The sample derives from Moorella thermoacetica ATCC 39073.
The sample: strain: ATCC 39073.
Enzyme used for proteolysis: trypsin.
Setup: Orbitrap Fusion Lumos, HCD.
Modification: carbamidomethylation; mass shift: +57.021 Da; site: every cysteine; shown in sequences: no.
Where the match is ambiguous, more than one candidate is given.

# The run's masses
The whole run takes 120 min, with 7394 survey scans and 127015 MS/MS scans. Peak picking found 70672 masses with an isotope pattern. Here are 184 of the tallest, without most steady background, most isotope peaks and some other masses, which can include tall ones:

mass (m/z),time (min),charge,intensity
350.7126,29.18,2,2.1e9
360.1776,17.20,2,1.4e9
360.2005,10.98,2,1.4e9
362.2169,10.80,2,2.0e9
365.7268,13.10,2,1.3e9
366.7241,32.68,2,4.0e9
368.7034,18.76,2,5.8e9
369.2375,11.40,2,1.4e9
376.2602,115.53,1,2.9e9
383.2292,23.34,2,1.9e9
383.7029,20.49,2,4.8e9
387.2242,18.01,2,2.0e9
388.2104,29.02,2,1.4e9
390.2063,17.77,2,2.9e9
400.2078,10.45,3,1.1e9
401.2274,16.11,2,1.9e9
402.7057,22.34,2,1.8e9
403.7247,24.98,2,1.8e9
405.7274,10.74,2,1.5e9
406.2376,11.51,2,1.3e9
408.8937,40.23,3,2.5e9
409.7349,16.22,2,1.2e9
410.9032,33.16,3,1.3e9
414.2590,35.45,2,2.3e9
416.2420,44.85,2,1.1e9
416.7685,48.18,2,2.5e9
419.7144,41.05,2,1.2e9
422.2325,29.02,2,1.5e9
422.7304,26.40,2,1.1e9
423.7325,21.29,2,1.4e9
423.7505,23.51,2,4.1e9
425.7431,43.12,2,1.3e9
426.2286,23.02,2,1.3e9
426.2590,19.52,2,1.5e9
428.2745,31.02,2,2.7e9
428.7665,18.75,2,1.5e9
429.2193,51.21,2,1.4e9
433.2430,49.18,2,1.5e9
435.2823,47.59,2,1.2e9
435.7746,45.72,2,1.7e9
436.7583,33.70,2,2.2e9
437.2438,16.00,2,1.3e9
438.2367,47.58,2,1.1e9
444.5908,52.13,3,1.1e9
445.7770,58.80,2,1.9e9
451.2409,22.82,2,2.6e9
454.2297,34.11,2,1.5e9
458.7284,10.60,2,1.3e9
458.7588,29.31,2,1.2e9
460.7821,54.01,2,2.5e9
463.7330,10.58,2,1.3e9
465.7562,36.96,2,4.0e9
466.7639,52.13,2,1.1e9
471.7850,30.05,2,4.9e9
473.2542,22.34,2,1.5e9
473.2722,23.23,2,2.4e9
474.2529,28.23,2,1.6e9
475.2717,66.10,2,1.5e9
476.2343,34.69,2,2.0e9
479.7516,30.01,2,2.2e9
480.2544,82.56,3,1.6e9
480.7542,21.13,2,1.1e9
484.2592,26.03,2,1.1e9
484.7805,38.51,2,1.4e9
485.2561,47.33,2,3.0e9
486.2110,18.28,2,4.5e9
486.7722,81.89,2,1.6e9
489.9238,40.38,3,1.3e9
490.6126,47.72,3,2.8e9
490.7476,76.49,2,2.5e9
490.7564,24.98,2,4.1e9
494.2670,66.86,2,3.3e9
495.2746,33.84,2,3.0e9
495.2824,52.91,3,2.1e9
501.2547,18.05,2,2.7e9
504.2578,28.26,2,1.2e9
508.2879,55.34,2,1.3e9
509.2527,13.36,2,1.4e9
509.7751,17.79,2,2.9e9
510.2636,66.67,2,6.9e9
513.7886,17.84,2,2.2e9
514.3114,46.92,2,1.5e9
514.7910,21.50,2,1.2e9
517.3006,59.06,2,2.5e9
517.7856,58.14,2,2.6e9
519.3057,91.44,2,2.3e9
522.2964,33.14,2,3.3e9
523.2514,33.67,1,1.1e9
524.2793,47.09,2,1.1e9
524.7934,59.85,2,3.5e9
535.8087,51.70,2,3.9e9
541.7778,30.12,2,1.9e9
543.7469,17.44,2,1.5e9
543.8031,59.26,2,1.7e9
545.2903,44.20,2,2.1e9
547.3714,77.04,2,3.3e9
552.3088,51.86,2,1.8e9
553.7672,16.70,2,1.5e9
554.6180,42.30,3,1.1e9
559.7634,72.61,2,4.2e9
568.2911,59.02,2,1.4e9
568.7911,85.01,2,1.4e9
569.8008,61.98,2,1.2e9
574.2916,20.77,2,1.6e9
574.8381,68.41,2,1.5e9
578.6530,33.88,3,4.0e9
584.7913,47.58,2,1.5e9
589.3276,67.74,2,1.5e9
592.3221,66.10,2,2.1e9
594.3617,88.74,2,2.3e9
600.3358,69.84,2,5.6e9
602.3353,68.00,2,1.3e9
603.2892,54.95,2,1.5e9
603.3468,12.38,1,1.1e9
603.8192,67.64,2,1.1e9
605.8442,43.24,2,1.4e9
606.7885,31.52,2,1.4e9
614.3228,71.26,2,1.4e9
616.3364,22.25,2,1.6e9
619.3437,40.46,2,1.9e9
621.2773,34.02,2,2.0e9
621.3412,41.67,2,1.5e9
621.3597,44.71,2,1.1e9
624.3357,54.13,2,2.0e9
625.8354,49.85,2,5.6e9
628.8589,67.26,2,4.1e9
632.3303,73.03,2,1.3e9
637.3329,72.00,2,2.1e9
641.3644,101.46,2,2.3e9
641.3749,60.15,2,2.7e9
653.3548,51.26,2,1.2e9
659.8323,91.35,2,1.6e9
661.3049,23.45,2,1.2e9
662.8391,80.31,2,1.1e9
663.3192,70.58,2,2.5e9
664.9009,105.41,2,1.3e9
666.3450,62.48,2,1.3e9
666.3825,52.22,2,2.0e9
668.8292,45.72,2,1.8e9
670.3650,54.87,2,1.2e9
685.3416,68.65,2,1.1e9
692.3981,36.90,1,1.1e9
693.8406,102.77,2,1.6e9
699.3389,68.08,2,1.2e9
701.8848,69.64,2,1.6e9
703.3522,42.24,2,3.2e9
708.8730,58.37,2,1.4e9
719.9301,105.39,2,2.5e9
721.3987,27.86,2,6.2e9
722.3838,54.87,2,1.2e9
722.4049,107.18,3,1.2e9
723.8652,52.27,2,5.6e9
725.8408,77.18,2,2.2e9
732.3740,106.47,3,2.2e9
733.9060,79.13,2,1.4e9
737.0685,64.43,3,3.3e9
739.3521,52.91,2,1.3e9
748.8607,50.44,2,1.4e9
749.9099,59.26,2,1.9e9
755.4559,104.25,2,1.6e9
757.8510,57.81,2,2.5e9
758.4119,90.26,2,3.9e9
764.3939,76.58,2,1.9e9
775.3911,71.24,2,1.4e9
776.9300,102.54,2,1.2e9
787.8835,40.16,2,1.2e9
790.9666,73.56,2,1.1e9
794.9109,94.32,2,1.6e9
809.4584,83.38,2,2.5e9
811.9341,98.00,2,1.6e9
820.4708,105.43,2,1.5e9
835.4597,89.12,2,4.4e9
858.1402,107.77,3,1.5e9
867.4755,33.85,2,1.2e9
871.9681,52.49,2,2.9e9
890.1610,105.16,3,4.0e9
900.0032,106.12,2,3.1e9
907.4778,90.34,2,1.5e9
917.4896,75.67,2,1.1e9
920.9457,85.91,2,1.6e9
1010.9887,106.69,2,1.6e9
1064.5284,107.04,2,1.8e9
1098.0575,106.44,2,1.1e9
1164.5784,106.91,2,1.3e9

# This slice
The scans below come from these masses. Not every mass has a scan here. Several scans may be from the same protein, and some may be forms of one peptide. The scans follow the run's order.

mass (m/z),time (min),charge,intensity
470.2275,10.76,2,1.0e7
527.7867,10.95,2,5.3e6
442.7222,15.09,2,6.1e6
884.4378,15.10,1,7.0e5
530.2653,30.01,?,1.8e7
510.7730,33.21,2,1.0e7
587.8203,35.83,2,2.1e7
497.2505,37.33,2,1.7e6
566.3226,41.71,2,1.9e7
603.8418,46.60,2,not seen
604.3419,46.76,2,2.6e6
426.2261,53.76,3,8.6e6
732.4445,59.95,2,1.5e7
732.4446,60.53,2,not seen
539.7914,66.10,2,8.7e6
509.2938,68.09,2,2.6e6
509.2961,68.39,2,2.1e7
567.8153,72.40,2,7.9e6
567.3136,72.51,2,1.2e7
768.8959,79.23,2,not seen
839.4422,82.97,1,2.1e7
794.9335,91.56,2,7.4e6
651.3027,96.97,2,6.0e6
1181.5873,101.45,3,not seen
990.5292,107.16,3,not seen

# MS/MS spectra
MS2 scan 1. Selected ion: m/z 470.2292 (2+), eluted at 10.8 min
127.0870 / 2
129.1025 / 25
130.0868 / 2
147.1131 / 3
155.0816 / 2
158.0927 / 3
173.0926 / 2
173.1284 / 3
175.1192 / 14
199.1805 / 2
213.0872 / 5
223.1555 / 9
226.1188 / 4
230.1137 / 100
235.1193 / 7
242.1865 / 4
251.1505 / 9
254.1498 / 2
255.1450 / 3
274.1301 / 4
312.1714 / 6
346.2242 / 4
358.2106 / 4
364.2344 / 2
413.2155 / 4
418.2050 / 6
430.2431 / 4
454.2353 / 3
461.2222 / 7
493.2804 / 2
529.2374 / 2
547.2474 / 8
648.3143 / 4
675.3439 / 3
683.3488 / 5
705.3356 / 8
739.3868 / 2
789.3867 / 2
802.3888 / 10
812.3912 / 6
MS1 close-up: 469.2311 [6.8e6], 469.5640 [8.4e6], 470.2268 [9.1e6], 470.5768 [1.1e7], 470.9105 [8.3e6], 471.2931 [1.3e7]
Hits:
#1 HPGSMPGTR | high
Peaks accounted for:
175.1192: y(1)
802.3888: y(8)
705.3356: y(7)
235.1193: b(2)
461.2222: parent-H2O^2+
430.2431: y(4)
274.1301: b(3)-H2O
413.2155: y(4)-NH3
648.3143: y(6)
158.0927: y(1)-NH3
Probably mixed in: HLLEQNKENER, 3+, precursor 470.58. Ions: b(2) 251.1505, b(3) 364.2344, y(3) 418.2050, b(4) 493.2804, y(4) 547.2474, y(5) 675.3439, y(6) 789.3867

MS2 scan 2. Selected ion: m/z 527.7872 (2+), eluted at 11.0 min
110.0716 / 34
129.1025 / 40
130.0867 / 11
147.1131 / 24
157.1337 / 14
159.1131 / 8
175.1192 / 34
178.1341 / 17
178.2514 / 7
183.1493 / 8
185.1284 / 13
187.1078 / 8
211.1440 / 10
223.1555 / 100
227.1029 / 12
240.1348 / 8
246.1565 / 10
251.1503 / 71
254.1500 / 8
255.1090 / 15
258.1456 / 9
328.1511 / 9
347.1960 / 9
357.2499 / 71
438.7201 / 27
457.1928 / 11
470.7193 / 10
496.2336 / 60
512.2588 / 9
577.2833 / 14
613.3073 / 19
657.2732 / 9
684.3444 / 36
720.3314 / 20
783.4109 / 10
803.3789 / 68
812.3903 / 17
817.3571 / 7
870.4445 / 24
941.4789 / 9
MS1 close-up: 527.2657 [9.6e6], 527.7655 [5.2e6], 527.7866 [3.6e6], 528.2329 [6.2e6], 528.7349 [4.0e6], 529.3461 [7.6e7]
Hits:
#1 LASVATHEAR | high
Peaks accounted for:
684.3444: y(6)
110.0716: immonium H
175.1192: y(1)
870.4445: y(8)
613.3073: y(5)
157.1337: a(2)
185.1284: b(2)
246.1565: y(2)
783.4109: y(7)
258.1456: internal-ASV
941.4789: y(9)
512.2588: y(4)
254.1500: b(3)-H2O
240.1348: internal-ASV-H2O

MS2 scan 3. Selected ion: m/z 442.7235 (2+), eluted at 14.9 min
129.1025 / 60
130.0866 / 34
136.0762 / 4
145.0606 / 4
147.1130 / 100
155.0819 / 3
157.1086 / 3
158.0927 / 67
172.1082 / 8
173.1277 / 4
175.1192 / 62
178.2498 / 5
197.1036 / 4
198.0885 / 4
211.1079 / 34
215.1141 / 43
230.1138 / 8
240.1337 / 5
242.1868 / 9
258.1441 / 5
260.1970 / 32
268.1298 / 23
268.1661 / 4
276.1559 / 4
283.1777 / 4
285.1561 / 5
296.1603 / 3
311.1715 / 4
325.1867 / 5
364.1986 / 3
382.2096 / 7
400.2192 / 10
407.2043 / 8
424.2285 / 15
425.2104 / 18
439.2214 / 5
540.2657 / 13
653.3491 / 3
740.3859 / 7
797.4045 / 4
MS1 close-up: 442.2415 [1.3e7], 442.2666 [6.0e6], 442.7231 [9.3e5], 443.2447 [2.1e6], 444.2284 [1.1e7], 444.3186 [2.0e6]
Hits:
#1 SGSITYEK | high
Peaks accounted for:
147.1130: y(1)
129.1025: y(1)-H2O
130.0866: y(1)-NH3
540.2657: y(4)
740.3859: y(6)
258.1441: y(2)-H2O
439.2214: y(3)
145.0606: b(2)
797.4045: y(7)
136.0762: immonium Y
276.1559: y(2)
653.3491: y(5)

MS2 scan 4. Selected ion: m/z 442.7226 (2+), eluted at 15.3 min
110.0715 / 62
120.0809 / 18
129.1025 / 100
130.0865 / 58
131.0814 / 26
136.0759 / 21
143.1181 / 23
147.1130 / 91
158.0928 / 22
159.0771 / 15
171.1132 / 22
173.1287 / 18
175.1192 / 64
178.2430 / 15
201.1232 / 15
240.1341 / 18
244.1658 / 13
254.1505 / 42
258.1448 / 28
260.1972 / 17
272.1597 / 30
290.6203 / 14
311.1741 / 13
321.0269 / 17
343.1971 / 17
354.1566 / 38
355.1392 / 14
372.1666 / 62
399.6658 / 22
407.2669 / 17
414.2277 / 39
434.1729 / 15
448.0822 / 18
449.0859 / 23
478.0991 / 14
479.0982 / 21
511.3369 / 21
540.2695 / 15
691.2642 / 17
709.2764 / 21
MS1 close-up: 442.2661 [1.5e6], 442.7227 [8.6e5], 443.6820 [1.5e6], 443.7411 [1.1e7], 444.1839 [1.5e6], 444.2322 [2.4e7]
Hits:
#1 SGSITYEK | fairly high
Peaks accounted for:
129.1025: y(1)-H2O
147.1130: y(1)
130.0865: y(1)-NH3
258.1448: y(2)-H2O
136.0759: immonium Y
540.2695: y(4)

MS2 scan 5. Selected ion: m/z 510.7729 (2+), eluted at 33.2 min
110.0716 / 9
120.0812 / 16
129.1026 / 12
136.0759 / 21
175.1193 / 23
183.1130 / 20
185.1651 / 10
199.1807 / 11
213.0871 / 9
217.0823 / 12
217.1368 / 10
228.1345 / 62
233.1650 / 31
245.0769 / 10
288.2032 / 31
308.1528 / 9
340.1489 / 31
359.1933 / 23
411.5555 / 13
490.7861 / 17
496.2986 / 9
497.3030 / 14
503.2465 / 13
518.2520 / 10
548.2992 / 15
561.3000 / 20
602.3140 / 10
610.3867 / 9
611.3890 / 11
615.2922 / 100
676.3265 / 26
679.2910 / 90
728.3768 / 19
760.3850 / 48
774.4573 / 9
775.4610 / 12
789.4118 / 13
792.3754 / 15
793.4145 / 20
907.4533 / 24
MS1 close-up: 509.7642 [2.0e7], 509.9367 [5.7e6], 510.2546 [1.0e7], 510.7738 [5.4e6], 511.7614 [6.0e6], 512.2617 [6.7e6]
Hits:
#1 IFGTVGSPDK | high
Peaks accounted for:
760.3850: y(8)
233.1650: a(2)
907.4533: y(9)
359.1933: y(3)
120.0812: immonium F
503.2465: y(5)
129.1026: y(1)-H2O
602.3140: y(6)

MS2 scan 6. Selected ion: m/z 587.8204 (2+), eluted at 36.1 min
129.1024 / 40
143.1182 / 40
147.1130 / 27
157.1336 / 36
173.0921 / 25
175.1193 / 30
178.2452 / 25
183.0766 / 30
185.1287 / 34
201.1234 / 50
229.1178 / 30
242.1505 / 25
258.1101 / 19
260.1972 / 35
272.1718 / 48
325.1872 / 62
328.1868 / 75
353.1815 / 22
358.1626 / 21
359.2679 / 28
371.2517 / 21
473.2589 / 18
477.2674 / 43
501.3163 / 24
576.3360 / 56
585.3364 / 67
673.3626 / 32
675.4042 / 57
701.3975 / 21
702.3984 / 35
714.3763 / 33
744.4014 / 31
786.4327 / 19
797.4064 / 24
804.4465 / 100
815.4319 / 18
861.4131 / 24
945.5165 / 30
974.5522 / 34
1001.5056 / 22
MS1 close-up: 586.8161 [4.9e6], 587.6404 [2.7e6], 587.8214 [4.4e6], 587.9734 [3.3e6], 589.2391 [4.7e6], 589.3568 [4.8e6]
Hits:
#1 EAGIEVVTGTAK | high
Peaks accounted for:
804.4465: y(8)
328.1868: internal-EVV
675.4042: y(7)
576.3360: y(6)
201.1234: y(2)-NH3
477.2674: y(5)
129.1024: y(1)-H2O
974.5522: y(10)
183.0766: b(2)-H2O
147.1130: y(1)
173.0921: a(2)
242.1505: internal-AGI
353.1815: b(4)-H2O
258.1101: b(3)
786.4327: y(8)-H2O

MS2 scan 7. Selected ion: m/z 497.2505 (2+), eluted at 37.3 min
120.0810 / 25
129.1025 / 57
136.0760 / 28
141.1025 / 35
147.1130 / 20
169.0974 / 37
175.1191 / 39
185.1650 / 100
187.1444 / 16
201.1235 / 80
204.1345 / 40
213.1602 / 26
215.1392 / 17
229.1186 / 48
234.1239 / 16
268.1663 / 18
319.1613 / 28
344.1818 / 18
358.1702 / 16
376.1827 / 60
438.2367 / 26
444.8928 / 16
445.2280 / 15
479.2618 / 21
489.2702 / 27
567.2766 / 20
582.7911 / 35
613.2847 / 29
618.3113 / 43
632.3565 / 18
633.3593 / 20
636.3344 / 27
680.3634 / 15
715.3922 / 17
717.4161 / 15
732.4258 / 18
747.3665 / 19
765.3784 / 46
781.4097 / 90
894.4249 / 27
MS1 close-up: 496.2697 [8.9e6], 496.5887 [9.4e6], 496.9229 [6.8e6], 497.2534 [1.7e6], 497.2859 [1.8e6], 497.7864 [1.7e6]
Hits:
#1 VEEFLGN[+0.9840]GK | high
Peaks accounted for:
201.1235: a(2)
376.1827: y(4)
129.1025: y(1)-H2O
229.1186: b(2)
765.3784: y(7)
618.3113: b(5)
204.1345: y(2)
319.1613: y(3)
489.2702: y(5)
636.3344: y(6)
894.4249: y(8)
120.0810: immonium F
147.1130: y(1)
747.3665: y(7)-H2O
358.1702: y(4)-H2O

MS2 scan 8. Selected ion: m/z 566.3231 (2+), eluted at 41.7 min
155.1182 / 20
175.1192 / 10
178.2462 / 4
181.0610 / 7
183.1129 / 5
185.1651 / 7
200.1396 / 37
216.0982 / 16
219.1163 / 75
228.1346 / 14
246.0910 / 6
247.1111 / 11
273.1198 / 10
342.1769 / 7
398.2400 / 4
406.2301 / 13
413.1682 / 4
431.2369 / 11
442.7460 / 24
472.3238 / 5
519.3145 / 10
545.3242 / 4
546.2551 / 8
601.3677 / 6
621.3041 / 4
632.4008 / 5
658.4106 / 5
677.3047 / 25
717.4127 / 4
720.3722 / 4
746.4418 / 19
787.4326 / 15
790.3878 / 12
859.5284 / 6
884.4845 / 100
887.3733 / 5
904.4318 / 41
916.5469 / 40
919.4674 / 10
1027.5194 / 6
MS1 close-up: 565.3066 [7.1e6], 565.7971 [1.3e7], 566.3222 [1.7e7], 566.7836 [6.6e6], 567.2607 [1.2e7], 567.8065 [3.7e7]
Hits:
#1 SQGINIITGTK | high
Peaks accounted for:
884.4845: b(9)
916.5469: y(9)
746.4418: y(7)
216.0982: b(2)
406.2301: y(4)
519.3145: y(5)
273.1198: b(3)
859.5284: y(8)
632.4008: y(6)
398.2400: internal-GINI
Probably mixed in: NINIMDAQGR, 2+, precursor 566.28. Ions: y(1) 175.1192, b(2) 228.1346, b(3) 342.1769, y(4) 431.2369, y(6) 677.3047, y(7) 790.3878, y(8) 904.4318

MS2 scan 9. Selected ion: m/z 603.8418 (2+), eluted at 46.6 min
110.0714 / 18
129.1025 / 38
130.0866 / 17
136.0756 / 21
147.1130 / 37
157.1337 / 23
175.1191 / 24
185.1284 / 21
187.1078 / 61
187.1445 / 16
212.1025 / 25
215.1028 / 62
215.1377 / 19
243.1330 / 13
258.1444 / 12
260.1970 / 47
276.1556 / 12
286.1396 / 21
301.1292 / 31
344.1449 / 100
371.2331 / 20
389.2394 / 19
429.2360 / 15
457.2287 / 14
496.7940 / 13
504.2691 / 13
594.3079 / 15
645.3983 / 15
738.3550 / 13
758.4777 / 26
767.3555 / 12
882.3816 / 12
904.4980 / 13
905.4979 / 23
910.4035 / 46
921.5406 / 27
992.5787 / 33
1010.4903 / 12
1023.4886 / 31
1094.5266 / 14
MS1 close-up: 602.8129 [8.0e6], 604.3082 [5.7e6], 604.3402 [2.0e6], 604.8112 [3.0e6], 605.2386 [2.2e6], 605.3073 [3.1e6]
Hits:
#1 DVAYLEQLKK | high
Peaks accounted for:
215.1028: b(2)
187.1078: a(2)
129.1025: y(1)-H2O
147.1130: y(1)
992.5787: y(8)
921.5406: y(7)
758.4777: y(6)
136.0756: immonium Y
286.1396: b(3)
371.2331: y(6)-NH3^2+
130.0866: y(1)-NH3
645.3983: y(5)
496.7940: y(8)^2+
258.1444: a(3)

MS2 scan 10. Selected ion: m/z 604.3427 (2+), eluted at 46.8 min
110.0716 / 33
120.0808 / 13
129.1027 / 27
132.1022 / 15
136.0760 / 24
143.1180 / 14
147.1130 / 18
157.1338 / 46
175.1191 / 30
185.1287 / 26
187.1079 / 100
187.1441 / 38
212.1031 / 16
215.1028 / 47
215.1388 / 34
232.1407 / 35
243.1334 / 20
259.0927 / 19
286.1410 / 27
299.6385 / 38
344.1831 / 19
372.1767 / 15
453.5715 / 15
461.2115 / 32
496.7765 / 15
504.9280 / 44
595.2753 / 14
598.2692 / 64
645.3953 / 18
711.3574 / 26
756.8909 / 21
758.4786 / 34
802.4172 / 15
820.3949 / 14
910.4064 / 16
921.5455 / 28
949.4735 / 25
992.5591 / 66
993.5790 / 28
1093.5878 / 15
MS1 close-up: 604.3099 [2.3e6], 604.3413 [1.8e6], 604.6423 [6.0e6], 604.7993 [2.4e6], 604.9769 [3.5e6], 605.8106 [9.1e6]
Hits:
#1 DVAYLEQLKK selected as M+1 | high
Peaks accounted for:
187.1079: a(2)
215.1028: b(2)
758.4786: y(6)
921.5455: y(7)
129.1027: y(1)-H2O
286.1410: b(3)
136.0760: immonium Y
645.3953: y(5)
147.1130: y(1)

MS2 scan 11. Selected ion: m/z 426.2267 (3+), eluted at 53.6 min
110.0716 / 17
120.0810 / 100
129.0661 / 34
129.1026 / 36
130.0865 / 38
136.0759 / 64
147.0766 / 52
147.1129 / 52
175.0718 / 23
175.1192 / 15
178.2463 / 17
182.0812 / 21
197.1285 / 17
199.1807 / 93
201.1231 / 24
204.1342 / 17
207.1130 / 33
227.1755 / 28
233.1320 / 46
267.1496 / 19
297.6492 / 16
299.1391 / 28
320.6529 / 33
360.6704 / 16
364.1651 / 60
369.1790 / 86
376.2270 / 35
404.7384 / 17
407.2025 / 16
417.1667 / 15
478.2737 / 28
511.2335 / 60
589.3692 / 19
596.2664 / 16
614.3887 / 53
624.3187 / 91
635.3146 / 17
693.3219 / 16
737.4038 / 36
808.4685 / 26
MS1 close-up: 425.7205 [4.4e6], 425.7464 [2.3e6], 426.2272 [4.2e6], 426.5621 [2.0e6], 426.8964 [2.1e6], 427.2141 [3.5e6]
Hits:
#1 SSFFGHGPSLIK | high
Peaks accounted for:
120.0810: immonium F
614.3887: y(6)
147.1129: y(1)
147.0766: a(2)
130.0865: y(1)-NH3
129.1026: y(1)-H2O
376.2270: y(7)^2+
478.2737: y(9)^2+
808.4685: y(8)
175.0718: b(2)
404.7384: y(8)^2+
110.0716: immonium H
Probably mixed in: ILIFCGK, 2+, precursor 425.75. Ions: y(2) 204.1342, b(2) 227.1755, y(3) 364.1651, y(4) 511.2335, y(5) 624.3187, y(6) 737.4038

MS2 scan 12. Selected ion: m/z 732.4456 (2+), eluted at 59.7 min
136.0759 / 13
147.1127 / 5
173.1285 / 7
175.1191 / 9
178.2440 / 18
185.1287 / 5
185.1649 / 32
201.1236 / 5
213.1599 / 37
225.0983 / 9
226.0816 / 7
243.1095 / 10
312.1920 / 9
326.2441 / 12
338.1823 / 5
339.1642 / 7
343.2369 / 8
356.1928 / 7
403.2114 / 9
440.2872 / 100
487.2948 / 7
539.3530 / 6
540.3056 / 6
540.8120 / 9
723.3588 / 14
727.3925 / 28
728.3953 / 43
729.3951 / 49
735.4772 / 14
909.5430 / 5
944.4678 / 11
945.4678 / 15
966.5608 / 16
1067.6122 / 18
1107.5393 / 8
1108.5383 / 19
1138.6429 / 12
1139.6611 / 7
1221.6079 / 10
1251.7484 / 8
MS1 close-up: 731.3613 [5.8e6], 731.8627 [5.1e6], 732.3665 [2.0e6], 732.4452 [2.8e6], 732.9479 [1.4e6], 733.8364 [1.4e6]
Hits:
#1 LVLATGSSPVVPPVK | high
Peaks accounted for:
440.2872: y(4)
213.1599: b(2)
185.1649: a(2)
1067.6122: y(11)
966.5608: y(10)
735.4772: y(7)
1138.6429: y(12)
326.2441: b(3)
343.2369: y(3)
539.3530: y(5)
147.1127: y(1)
909.5430: y(9)
185.1287: internal-LA

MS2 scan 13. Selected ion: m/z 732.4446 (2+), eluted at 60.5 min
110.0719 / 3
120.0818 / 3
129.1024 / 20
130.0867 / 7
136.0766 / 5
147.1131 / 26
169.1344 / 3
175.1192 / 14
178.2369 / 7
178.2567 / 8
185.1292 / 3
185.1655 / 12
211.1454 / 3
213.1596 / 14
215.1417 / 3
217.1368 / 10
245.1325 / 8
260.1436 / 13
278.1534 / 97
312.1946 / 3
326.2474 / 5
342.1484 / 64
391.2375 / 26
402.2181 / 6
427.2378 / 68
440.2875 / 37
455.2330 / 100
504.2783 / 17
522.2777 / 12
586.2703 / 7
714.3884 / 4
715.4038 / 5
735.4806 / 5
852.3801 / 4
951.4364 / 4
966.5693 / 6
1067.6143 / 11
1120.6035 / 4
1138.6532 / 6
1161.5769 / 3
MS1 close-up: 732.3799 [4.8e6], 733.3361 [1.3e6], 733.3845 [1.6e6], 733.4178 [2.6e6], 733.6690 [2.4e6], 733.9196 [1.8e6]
Same precursor as scan 12. Shared peaks include that scan's b(2), b(3), y(1), y(4), y(7), y(10), y(11) and y(12).
Hits:
#1 LVLATGSSPVVPPVK | high
Peaks accounted for:
440.2875: y(4)
147.1131: y(1)
129.1024: y(1)-H2O
213.1596: b(2)
185.1655: a(2)
1067.6143: y(11)
130.0867: y(1)-NH3
1138.6532: y(12)
966.5693: y(10)
735.4806: y(7)
326.2474: b(3)

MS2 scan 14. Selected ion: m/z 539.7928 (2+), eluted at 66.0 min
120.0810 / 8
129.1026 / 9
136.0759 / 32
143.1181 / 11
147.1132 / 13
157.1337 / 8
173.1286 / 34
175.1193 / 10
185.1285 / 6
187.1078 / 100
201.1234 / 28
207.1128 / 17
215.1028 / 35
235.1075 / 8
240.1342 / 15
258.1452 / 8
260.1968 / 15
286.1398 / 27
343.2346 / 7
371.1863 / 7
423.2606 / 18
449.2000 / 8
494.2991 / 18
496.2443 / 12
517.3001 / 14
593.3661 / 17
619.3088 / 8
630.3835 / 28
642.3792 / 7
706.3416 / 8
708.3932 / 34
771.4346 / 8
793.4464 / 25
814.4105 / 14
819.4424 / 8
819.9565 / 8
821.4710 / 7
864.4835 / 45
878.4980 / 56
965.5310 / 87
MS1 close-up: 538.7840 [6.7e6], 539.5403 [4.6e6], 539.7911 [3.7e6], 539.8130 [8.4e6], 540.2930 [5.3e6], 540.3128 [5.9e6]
Compared with scan 9, this peptide measures about 128.10 Da lighter. The peaks in common include scan 9's b(2), b(3) and y(1). Shifted by that mass: scan 9's y(5) to 517.3001 (y(4) here), y(6) to 630.3835 (y(5) here), y(7) to 793.4464 (y(6) here), y(8) to 864.4835 (y(7) here).
Hits:
#1 DVAYLEQLK | high
Peaks accounted for:
187.1078: a(2)
864.4835: y(7)
215.1028: b(2)
136.0759: immonium Y
630.3835: y(5)
286.1398: b(3)
793.4464: y(6)
207.1128: internal-AY-CO
260.1968: y(2)
517.3001: y(4)
147.1132: y(1)
129.1026: y(1)-H2O
235.1075: internal-AY
258.1452: a(3)
449.2000: b(4)

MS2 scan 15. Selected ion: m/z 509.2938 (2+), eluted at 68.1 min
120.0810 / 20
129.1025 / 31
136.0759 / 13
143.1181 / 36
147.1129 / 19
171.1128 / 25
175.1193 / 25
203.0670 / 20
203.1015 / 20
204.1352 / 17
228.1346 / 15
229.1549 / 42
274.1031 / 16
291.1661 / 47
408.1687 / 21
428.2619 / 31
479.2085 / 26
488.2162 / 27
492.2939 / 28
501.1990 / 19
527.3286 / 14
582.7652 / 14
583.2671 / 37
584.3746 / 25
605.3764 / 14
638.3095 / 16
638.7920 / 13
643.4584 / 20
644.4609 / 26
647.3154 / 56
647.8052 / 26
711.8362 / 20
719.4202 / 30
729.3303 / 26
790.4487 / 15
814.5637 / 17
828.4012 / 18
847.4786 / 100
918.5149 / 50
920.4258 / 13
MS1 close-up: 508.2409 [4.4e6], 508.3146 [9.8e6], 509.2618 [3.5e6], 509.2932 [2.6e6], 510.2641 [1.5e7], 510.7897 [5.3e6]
Hits:
#1 VAGANLFGLR | high
Peaks accounted for:
847.4786: y(8)
918.5149: y(9)
143.1181: a(2)
719.4202: y(6)
492.2939: y(4)
175.1193: y(1)
171.1128: b(2)
120.0810: immonium F
228.1346: b(3)
605.3764: y(5)

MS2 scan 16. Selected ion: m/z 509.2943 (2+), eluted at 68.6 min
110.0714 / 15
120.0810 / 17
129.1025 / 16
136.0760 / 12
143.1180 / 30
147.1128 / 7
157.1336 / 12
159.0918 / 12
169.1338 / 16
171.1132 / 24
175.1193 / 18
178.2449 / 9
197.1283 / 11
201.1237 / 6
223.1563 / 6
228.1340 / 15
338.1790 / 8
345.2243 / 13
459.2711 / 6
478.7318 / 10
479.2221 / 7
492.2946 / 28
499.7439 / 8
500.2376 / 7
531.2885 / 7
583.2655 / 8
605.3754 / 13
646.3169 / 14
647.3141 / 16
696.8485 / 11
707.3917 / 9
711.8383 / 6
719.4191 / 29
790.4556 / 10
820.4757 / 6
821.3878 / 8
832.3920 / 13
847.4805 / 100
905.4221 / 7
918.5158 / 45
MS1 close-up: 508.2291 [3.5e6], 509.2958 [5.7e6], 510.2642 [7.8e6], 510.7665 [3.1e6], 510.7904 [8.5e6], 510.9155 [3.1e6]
The same precursor as scan 15 and at about the same time. Recurring here: scan 15's b(2), b(3), y(1), y(4), y(5), y(6), y(8) and y(9).
Hits:
#1 VAGANLFGLR | high
Peaks accounted for:
847.4805: y(8)
918.5158: y(9)
143.1180: a(2)
719.4191: y(6)
492.2946: y(4)
171.1132: b(2)
175.1193: y(1)
120.0810: immonium F
228.1340: b(3)
345.2243: y(3)
605.3754: y(5)
790.4556: y(7)

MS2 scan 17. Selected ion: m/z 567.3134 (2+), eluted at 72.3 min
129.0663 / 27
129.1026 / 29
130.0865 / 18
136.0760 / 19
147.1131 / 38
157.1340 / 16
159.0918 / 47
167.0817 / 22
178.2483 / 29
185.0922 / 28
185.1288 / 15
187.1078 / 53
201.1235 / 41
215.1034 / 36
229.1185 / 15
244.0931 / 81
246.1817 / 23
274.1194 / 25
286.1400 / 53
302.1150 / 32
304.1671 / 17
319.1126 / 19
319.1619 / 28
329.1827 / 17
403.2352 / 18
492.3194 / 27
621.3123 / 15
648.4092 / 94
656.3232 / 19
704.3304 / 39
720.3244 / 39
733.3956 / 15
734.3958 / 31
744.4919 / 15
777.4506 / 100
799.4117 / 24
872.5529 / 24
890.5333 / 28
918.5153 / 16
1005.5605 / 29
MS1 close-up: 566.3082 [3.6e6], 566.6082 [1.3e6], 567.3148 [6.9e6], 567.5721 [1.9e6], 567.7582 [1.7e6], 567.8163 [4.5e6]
Hits:
#1 GADLEGVFVVK | high
Peaks accounted for:
777.4506: y(7)
648.4092: y(6)
244.0931: b(3)
286.1400: internal-EGV
147.1131: y(1)
1005.5605: y(9)
129.1026: y(1)-H2O
890.5333: y(8)
492.3194: y(4)
129.0663: b(2)
246.1817: y(2)
130.0865: y(1)-NH3
403.2352: internal-GVFV
304.1671: internal-GVF

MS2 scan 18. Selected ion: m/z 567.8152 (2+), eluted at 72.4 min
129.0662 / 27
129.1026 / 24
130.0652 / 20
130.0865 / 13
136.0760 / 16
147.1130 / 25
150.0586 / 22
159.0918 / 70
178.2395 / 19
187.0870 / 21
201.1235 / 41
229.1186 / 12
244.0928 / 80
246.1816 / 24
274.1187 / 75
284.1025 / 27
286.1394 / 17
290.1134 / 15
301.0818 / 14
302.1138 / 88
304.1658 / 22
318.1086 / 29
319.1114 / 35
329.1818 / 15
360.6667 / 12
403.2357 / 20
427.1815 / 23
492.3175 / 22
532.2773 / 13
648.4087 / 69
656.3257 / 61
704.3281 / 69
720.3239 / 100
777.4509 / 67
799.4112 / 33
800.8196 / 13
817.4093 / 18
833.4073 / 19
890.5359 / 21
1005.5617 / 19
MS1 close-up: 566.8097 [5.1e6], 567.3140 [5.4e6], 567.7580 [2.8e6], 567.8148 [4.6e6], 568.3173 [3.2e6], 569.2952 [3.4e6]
Hits:
#1 GADLEGVFVVK selected as M+1 | high
Peaks accounted for:
244.0928: b(3)
648.4087: y(6)
777.4509: y(7)
129.0662: b(2)
147.1130: y(1)
129.1026: y(1)-H2O
246.1816: y(2)
304.1658: internal-GVF
492.3175: y(4)
890.5359: y(8)
403.2357: internal-GVFV
1005.5617: y(9)
286.1394: internal-EGV
130.0865: y(1)-NH3

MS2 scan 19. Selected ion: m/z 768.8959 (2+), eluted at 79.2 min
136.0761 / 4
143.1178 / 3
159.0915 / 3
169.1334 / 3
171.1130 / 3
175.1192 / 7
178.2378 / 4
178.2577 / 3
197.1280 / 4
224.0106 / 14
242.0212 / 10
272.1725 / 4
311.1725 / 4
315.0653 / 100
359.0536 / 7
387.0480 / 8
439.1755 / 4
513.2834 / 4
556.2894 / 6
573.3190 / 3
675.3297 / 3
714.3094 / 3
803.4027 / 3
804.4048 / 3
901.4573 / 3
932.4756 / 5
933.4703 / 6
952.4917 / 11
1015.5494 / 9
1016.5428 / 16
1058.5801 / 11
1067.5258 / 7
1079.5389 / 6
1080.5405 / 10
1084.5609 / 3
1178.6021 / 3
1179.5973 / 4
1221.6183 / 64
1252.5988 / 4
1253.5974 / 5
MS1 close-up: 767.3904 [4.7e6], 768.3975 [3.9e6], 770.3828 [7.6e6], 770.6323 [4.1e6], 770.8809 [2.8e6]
Hits:
#1 LGIGQDGPYSYLPR selected as M+1 | fairly high
Peaks accounted for:
952.4917: y(8)
175.1192: y(1)
1067.5258: y(9)
1253.5974: y(11) iso1
272.1725: y(2)
136.0761: immonium Y
1252.5988: y(11)
143.1178: a(2)
171.1130: b(2)

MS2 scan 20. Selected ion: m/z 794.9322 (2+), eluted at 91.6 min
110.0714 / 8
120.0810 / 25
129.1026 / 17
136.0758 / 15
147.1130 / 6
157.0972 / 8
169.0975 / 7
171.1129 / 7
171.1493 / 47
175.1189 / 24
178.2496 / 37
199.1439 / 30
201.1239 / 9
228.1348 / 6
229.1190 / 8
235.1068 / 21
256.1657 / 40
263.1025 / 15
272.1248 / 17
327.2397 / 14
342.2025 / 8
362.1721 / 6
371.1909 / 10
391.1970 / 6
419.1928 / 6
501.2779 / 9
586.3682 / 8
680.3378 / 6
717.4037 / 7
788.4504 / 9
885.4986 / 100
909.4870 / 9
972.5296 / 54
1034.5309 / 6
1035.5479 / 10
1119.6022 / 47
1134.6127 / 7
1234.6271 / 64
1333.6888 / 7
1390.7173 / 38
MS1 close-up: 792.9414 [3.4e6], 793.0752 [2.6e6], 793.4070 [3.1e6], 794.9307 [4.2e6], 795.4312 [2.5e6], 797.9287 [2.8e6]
Hits:
#1 VVGVDFSPAMLQVAR | high
Peaks accounted for:
885.4986: y(8)
1234.6271: y(11)
972.5296: y(9)
171.1493: a(2)
1119.6022: y(10)
256.1657: b(3)
1390.7173: y(13)
199.1439: b(2)
120.0810: immonium F
175.1189: y(1)
235.1068: internal-FS
129.1026: internal-VG-CO
272.1248: internal-GVD
263.1025: internal-DF
371.1909: internal-VGVD
788.4504: y(7)
157.0972: internal-VG
586.3682: y(5)
171.1129: internal-VA
717.4037: y(6)
169.0975: internal-PA
1333.6888: y(12)
228.1348: internal-QV
362.1721: internal-VDF
419.1928: internal-GVDF

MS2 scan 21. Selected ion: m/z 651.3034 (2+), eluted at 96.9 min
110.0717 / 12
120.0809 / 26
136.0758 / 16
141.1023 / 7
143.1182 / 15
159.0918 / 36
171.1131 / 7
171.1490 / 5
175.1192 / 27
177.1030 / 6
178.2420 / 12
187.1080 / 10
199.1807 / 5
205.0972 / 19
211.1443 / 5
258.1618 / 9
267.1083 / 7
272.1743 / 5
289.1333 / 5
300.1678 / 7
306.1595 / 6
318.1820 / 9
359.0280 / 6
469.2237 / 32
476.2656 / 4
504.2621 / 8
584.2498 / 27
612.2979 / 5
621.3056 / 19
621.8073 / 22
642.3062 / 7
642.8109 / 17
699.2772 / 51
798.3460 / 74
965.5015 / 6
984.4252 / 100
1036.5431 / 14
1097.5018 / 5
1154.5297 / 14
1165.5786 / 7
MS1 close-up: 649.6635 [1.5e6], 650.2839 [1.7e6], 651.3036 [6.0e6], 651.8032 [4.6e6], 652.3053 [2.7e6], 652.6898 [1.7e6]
Hits:
#1 FGIWVDDYMR | high
Peaks accounted for:
984.4252: y(7)
798.3460: y(6)
699.2772: y(5)
159.0918: immonium W
469.2237: y(3)
584.2498: y(4)
175.1192: y(1)
120.0809: immonium F
205.0972: b(2)
136.0758: immonium Y
143.1182: internal-GI-CO
1154.5297: y(9)
318.1820: b(3)
504.2621: b(4)
171.1131: internal-GI
300.1678: b(3)-H2O
306.1595: y(2)
177.1030: a(2)
1097.5018: y(8)
289.1333: y(2)-NH3
476.2656: a(4)

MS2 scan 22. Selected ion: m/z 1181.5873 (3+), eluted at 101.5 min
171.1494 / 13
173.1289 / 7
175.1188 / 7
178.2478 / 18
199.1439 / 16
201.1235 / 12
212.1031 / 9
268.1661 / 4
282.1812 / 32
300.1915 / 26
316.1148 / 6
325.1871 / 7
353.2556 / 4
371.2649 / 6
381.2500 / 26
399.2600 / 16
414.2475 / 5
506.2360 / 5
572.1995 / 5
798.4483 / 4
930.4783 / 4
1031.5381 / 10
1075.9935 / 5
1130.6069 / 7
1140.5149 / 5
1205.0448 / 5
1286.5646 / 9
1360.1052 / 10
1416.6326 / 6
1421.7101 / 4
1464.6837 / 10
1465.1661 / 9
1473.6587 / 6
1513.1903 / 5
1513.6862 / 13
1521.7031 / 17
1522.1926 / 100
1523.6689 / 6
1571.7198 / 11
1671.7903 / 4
Hits:
#1 ADELETMQVGTHPALTASPVAYQVTNAAEDAVLK selected as M+2 | very low
#2 ADELETMQ[+0.9840]VGTHPALTASPVAYQVTNAAEDAVLK selected as M+1 | very low
Either deamidation, or the instrument picked a heavier isotope.
Fragments explained for the leading candidate:
1031.5381: y(10)
1130.6069: y(11)
316.1148: b(3)

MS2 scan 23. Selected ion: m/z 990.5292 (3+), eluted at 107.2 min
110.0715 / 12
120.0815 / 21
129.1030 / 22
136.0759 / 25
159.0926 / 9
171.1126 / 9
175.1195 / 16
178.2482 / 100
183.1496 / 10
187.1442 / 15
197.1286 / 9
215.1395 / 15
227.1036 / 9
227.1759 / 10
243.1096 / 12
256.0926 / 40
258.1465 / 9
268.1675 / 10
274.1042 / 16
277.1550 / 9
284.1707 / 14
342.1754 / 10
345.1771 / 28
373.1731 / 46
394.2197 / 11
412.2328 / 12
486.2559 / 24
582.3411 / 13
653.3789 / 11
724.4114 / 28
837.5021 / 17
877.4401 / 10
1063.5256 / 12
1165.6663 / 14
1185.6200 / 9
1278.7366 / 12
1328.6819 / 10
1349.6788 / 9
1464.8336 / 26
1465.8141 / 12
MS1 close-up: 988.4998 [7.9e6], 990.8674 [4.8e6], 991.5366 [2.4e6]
Hits:
#1 DTGVILGGQVYGGTSVGELTNLLAAAVQHK selected as M+1 | fairly high
Peaks accounted for:
373.1731: b(4)
256.0926: b(3)-H2O
724.4114: y(7)
345.1771: a(4)
1464.8336: y(14)
136.0759: immonium Y
486.2559: b(5)
129.1030: y(1)-H2O
837.5021: y(8)
274.1042: b(3)
215.1395: internal-LT
187.1442: internal-LT-CO
1165.6663: y(11)
284.1707: y(2)
582.3411: y(5)
1278.7366: y(12)
412.2328: y(3)
110.0715: immonium H
243.1096: internal-GGQ
653.3789: y(6)
394.2197: y(3)-H2O
342.1754: internal-GGQV
227.1759: internal-IL
1185.6200: y(24)^2+
171.1126: internal-LG
197.1286: internal-LT-H2O
258.1465: internal-TGV

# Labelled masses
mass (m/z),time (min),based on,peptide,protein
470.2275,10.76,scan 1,HPGSMPGTR,FAD-dependent pyridine nucleotide-disulfide oxidoreductase (Q2RIJ6)
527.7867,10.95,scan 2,LASVATHEAR,FAD-dependent pyridine nucleotide-disulfide oxidoreductase (Q2RIJ6)
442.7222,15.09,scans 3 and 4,SGSITYEK,FAD-dependent pyridine nucleotide-disulfide oxidoreductase (Q2RIJ6)
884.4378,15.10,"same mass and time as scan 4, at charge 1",SGSITYEK,FAD-dependent pyridine nucleotide-disulfide oxidoreductase (Q2RIJ6)
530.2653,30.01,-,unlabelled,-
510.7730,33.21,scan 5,IFGTVGSPDK,FAD-dependent pyridine nucleotide-disulfide oxidoreductase (Q2RIJ6)
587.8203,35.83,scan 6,EAGIEVVTGTAK,FAD-dependent pyridine nucleotide-disulfide oxidoreductase (Q2RIJ6)
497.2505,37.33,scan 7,VEEFLGN[+0.9840]GK,FAD-dependent pyridine nucleotide-disulfide oxidoreductase (Q2RIJ6)
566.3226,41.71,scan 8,SQGINIITGTK,FAD-dependent pyridine nucleotide-disulfide oxidoreductase (Q2RIJ6)
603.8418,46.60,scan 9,DVAYLEQLKK,FAD-dependent pyridine nucleotide-disulfide oxidoreductase (Q2RIJ6)
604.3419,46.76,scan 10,DVAYLEQLKK selected as M+1,FAD-dependent pyridine nucleotide-disulfide oxidoreductase (Q2RIJ6)
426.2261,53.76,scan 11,SSFFGHGPSLIK,FAD-dependent pyridine nucleotide-disulfide oxidoreductase (Q2RIJ6)
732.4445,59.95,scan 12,LVLATGSSPVVPPVK,FAD-dependent pyridine nucleotide-disulfide oxidoreductase (Q2RIJ6)
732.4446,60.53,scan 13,LVLATGSSPVVPPVK,FAD-dependent pyridine nucleotide-disulfide oxidoreductase (Q2RIJ6)
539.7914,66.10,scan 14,DVAYLEQLK,FAD-dependent pyridine nucleotide-disulfide oxidoreductase (Q2RIJ6)
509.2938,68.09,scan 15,VAGANLFGLR,FAD-dependent pyridine nucleotide-disulfide oxidoreductase (Q2RIJ6)
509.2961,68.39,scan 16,VAGANLFGLR,FAD-dependent pyridine nucleotide-disulfide oxidoreductase (Q2RIJ6)
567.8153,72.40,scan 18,GADLEGVFVVK selected as M+1,FAD-dependent pyridine nucleotide-disulfide oxidoreductase (Q2RIJ6)
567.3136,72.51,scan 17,GADLEGVFVVK,FAD-dependent pyridine nucleotide-disulfide oxidoreductase (Q2RIJ6)
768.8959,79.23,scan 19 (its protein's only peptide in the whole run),LGIGQDGPYSYLPR selected as M+1,menG (rests on one peptide)
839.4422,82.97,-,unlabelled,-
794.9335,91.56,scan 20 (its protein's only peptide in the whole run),VVGVDFSPAMLQVAR,menG (rests on one peptide)
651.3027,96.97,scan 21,FGIWVDDYMR,FAD-dependent pyridine nucleotide-disulfide oxidoreductase (Q2RIJ6)
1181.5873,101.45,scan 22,ADELETMQVGTHPALTASPVAYQVTNAAEDAVLK selected as M+2 (only a guess),"FAD-dependent pyridine nucleotide-disulfide oxidoreductase (Q2RIJ6), if the peptide is right"
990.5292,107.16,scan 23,DTGVILGGQVYGGTSVGELTNLLAAAVQHK selected as M+1,FAD-dependent pyridine nucleotide-disulfide oxidoreductase (Q2RIJ6)

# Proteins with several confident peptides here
- Scans 1, 2, 3, 4, 5, 6, 7, 8, 9, 10, 11, 12, 13, 14, 15, 16, 17, 18, 21 and 23: 15 peptides of FAD-dependent pyridine nucleotide-disulfide oxidoreductase (Moth_1431, Q2RIJ6). These scans cover residues 49-58, 93-126, 128-137, 197-216, 257-266, 282-313, 344-355, 360-368 and 379-408 of its 447 residues. Scan 22 may belong here too.
- Scans 19 and 20: 2 peptides of Demethylmenaquinone methyltransferase (menG, Q2RIZ5). These scans cover residues 73-87 and 179-192 of its 233 residues.